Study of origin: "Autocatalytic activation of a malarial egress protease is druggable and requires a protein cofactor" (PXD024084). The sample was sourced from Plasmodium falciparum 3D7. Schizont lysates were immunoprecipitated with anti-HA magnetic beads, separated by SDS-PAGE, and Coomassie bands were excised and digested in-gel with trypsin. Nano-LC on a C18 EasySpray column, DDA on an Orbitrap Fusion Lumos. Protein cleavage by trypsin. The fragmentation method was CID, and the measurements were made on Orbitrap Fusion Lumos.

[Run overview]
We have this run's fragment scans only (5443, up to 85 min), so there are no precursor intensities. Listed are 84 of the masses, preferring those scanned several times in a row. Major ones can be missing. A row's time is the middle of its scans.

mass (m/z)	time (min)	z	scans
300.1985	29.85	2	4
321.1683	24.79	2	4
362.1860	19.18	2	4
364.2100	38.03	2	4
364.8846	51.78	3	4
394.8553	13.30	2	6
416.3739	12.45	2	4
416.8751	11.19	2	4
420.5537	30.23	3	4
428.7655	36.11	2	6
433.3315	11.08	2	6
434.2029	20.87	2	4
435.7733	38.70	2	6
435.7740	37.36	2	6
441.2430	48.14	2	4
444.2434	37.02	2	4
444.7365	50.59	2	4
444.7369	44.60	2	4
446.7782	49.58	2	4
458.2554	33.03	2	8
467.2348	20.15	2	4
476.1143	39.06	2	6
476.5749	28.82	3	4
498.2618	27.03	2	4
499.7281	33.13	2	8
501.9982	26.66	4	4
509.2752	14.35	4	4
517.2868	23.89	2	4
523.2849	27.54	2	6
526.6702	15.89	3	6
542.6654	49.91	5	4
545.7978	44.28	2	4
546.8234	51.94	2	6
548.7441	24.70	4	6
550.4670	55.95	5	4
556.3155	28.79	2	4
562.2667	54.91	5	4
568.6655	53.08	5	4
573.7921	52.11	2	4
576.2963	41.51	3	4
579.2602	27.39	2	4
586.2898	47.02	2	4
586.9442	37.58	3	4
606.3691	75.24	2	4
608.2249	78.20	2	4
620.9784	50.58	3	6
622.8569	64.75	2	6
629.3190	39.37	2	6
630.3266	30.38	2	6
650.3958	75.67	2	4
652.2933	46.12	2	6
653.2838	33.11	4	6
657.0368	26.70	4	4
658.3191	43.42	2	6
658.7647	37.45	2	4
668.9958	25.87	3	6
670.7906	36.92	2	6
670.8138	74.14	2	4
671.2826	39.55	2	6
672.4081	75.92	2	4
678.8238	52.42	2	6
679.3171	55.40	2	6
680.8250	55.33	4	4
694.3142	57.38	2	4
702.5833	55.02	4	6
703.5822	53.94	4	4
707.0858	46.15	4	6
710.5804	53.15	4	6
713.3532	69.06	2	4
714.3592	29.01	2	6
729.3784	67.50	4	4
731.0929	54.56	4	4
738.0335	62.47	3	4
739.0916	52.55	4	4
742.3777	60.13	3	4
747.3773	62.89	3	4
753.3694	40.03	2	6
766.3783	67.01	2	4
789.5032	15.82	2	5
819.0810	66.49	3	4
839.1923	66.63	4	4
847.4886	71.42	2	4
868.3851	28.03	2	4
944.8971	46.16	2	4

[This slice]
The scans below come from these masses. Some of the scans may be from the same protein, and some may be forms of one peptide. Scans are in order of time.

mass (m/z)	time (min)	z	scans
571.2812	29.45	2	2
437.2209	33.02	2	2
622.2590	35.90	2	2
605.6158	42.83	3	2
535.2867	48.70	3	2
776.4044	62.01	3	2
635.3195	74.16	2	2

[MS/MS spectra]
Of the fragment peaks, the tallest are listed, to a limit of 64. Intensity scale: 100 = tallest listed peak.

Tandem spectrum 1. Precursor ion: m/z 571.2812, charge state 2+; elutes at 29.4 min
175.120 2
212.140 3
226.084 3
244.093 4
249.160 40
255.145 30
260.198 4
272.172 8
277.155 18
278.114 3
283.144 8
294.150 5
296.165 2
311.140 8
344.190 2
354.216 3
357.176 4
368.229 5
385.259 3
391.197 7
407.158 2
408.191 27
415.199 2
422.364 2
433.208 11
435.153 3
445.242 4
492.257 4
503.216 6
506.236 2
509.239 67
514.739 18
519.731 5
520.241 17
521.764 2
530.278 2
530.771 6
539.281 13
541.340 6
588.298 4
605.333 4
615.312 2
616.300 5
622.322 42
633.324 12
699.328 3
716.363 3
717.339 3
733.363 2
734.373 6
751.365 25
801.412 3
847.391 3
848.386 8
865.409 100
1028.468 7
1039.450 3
Top candidate: LYNEITNM[+15.9949]K (near certain, 99%)
From: Ribosome biogenesis protein TSR1, putative (PF3D7_1451900, Q8IKV7)
Fragment annotation: 294.150 [y2]; 408.191 [y3]; 509.239 [y4]; 622.322 [y5]; 751.365 [y6]; 865.409 [y7]; 433.208 [y7++]; 1028.468 [y8]; 514.739 [y8++]; 277.155 [b2]; 391.197 [b3]; 520.241 [b4]; 633.324 [b5]; 734.373 [b6]; 344.190 [y3-CH4SO]; 445.242 [y4-CH4SO]; 801.412 [y7-CH4SO]; 847.391 [y7-H2O]; 848.386 [y7-NH3]; 503.216 [b4-NH3]; 615.312 [b5-H2O]; 616.300 [b5-NH3]; 716.363 [b6-H2O]; 717.339 [b6-NH3]; 249.160 [a2]; 605.333 [a5]; 539.281 [p-CH4SO++]; 226.084 [internal-NE-H2O]; 244.093 [internal-NE]; 278.114 [internal-YN]; 357.176 [internal-NEI]; 407.158 [internal-YNE]

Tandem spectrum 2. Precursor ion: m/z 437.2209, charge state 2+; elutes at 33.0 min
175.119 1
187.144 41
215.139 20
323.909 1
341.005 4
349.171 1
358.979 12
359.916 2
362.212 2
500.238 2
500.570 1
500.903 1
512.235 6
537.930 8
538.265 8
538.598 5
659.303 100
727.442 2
Top candidate: TIFYSDK (very likely, 95%)
From: Ribosome biogenesis protein TSR1, putative (PF3D7_1451900, Q8IKV7)
Fragment annotation: 349.171 [y3]; 512.235 [y4]; 659.303 [y5]; 215.139 [b2]; 187.144 [a2]

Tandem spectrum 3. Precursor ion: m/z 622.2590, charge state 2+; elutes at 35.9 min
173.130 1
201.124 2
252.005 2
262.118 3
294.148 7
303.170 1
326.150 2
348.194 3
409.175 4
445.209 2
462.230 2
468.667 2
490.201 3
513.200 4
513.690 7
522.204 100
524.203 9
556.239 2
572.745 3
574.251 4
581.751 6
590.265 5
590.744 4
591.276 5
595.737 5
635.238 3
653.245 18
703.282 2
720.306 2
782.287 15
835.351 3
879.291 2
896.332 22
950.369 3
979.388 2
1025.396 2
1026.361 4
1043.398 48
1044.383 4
Top candidate: SIFNEEDDM[+15.9949]K (near certain, 99%)
From: Ribosome biogenesis protein TSR1, putative (PF3D7_1451900, Q8IKV7)
Fragment annotation: 294.148 [y2]; 409.175 [y3]; 524.203 [y4]; 653.245 [y5]; 782.287 [y6]; 896.332 [y7]; 1043.398 [y8]; 522.204 [y8++]; 201.124 [b2]; 348.194 [b3]; 462.230 [b4]; 591.276 [b5]; 835.351 [b7]; 950.369 [b8]; 635.238 [y5-H2O]; 879.291 [y7-NH3]; 1025.396 [y8-H2O]; 1026.361 [y8-NH3]; 490.201 [y8-CH4SO++]; 513.200 [y8-H2O++]; 513.690 [y8-NH3++]; 445.209 [b4-NH3]; 574.251 [b5-NH3]; 173.130 [a2]; 590.265 [p-CH4SO++]; 262.118 [internal-FN]

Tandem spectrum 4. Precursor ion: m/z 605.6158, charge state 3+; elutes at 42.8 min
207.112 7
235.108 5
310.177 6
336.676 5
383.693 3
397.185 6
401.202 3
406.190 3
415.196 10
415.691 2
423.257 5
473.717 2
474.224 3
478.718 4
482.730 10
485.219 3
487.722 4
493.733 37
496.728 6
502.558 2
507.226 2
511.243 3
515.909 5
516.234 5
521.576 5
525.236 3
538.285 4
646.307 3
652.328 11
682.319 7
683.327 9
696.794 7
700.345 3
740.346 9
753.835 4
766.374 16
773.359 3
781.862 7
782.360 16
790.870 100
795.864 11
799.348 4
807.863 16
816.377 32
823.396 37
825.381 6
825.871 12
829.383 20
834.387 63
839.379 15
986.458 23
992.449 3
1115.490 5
Top candidate: FSTNHLEYGNNDLYK (near certain, 99%)
From: Ribosome biogenesis protein TSR1, putative (PF3D7_1451900, Q8IKV7)
Fragment annotation: 310.177 [y2]; 423.257 [y3]; 538.285 [y4]; 652.328 [y5]; 766.374 [y6]; 383.693 [y6++]; 823.396 [y7]; 986.458 [y8]; 493.733 [y8++]; 1115.490 [y9]; 683.327 [y11++]; 740.346 [y12++]; 790.870 [y13++]; 834.387 [y14++]; 235.108 [b2]; 700.345 [b6]; 829.383 [b7]; 415.196 [b7++]; 992.449 [b8]; 496.728 [b8++]; 525.236 [b9++]; 696.794 [b12++]; 485.219 [y8-NH3++]; 781.862 [y13-H2O++]; 782.360 [y13-NH3++]; 825.381 [y14-H2O++]; 406.190 [b7-H2O++]; 487.722 [b8-H2O++]; 516.234 [b9-H2O++]; 825.871 [b14-H2O++]; 207.112 [a2]

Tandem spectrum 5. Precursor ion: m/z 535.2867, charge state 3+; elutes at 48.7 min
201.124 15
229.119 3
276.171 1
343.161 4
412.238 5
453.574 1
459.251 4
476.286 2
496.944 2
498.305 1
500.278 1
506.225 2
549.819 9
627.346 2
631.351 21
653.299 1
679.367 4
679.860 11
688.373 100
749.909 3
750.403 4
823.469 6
Top candidate: DINYFKPVELHTK (near certain, 99%)
From: Ribosome biogenesis protein TSR1, putative (PF3D7_1451900, Q8IKV7)
Fragment annotation: 498.305 [y4]; 627.346 [y5]; 823.469 [y7]; 412.238 [y7++]; 476.286 [y8++]; 549.819 [y9++]; 631.351 [y10++]; 688.373 [y11++]; 459.251 [y11+++]; 496.944 [y12+++]; 229.119 [b2]; 343.161 [b3]; 506.225 [b4]; 653.299 [b5]; 679.367 [y11-H2O++]; 679.860 [y11-NH3++]; 201.124 [a2]; 276.171 [internal-FK]

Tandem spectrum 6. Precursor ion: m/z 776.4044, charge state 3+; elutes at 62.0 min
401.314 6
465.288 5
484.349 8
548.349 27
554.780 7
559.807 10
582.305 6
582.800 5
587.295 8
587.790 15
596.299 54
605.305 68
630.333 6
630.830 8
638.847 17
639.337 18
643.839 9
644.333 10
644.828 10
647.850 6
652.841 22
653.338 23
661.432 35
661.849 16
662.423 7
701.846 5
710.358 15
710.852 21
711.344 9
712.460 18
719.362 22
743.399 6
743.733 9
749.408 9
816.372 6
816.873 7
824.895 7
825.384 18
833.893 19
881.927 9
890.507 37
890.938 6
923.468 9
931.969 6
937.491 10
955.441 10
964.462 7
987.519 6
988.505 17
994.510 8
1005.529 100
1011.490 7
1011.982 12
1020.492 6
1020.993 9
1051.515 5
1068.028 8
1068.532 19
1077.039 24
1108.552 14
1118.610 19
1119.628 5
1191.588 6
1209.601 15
Top candidate: not identified

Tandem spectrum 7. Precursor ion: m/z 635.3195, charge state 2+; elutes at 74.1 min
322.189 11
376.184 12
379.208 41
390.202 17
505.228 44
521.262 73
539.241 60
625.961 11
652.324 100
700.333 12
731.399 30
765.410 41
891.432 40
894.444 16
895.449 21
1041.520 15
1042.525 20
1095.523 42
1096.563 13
Top candidate: DIFEIIC[+57.0215]GFR (near certain, 99%)
From: Ribosome biogenesis protein TSR1, putative (PF3D7_1451900, Q8IKV7)
Fragment annotation: 322.189 [y2]; 379.208 [y3]; 539.241 [y4]; 652.324 [y5]; 765.410 [y6]; 894.444 [y7]; 1041.520 [y8]; 521.262 [y8++]; 376.184 [b3]; 505.228 [b4]; 731.399 [b6]; 891.432 [b7]; 1095.523 [b9]; 390.202 [internal-IFE]; 1042.525 [y8 iso1]

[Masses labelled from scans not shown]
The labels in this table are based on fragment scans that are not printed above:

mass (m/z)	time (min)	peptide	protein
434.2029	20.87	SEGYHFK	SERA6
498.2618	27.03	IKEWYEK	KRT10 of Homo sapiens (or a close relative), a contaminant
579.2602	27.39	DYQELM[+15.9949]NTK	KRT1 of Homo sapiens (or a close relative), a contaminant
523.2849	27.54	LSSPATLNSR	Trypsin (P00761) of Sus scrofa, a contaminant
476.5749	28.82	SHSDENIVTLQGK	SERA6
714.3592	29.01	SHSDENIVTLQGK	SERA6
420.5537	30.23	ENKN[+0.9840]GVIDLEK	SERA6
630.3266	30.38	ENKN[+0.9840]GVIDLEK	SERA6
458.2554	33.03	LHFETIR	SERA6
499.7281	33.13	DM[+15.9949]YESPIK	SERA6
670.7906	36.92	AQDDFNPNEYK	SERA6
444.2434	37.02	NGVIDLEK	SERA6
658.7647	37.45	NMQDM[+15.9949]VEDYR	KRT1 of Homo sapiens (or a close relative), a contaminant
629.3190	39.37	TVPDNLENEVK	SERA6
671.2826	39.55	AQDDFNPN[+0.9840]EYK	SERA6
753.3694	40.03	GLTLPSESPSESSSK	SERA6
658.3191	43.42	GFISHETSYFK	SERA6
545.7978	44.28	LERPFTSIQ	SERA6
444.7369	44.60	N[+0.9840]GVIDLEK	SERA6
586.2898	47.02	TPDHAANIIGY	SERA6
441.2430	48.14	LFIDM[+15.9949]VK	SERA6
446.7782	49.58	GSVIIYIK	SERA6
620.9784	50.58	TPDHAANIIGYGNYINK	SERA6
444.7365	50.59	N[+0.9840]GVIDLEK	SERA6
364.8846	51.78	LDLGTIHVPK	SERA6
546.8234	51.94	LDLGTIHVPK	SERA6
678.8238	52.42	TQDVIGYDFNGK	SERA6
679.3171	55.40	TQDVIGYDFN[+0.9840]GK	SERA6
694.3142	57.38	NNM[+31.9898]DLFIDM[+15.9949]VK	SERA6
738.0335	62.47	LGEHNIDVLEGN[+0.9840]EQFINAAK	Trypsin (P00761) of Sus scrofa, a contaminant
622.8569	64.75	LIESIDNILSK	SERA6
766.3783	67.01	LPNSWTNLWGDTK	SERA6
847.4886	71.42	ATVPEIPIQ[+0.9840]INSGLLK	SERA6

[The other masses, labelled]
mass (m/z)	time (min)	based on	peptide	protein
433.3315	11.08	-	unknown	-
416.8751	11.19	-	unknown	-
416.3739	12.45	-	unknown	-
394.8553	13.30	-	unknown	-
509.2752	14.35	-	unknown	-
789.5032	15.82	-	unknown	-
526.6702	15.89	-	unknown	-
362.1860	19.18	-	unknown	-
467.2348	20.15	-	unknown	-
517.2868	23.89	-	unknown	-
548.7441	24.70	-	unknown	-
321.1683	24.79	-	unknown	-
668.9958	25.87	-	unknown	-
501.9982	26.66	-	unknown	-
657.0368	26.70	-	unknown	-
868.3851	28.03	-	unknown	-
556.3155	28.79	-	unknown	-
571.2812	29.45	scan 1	LYNEITNM[+15.9949]K	Ribosome biogenesis protein TSR1, putative (Q8IKV7)
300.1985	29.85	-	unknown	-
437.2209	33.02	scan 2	TIFYSDK	Ribosome biogenesis protein TSR1, putative (Q8IKV7)
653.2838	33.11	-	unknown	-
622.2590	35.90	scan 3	SIFNEEDDM[+15.9949]K	Ribosome biogenesis protein TSR1, putative (Q8IKV7)
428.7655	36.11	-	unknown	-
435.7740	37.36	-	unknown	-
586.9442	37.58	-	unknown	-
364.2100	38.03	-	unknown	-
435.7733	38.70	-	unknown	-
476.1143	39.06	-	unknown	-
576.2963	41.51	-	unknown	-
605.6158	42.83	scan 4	FSTNHLEYGNNDLYK	Ribosome biogenesis protein TSR1, putative (Q8IKV7)
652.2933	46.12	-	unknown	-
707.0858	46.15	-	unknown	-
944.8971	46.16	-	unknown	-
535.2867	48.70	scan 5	DINYFKPVELHTK	Ribosome biogenesis protein TSR1, putative (Q8IKV7)
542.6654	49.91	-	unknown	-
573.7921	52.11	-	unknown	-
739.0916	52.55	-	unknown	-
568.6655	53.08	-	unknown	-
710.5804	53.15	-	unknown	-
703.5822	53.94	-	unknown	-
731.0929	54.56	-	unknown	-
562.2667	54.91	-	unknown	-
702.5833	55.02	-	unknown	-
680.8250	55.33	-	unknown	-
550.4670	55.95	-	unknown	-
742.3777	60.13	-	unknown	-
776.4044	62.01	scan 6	unknown	-
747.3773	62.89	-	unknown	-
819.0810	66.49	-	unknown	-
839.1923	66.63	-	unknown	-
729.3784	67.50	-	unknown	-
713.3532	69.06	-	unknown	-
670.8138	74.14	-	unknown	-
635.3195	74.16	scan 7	DIFEIIC[+57.0215]GFR	Ribosome biogenesis protein TSR1, putative (Q8IKV7)
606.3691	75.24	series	probably an ethoxylated polymer, in a series with steps of C2H4O	-
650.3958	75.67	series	probably an ethoxylated polymer, in a series with steps of C2H4O	-
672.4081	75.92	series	probably an ethoxylated polymer, in a series with steps of C2H4O	-
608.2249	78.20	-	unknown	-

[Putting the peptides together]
- Scans 1, 2, 3, 4, 5 and 7: 6 peptides of Ribosome biogenesis protein TSR1, putative (PF3D7_1451900, Q8IKV7). These scans cover residues 237-245, 367-376, 557-571, 738-744, 749-758 and 943-955 of its 1029 residues.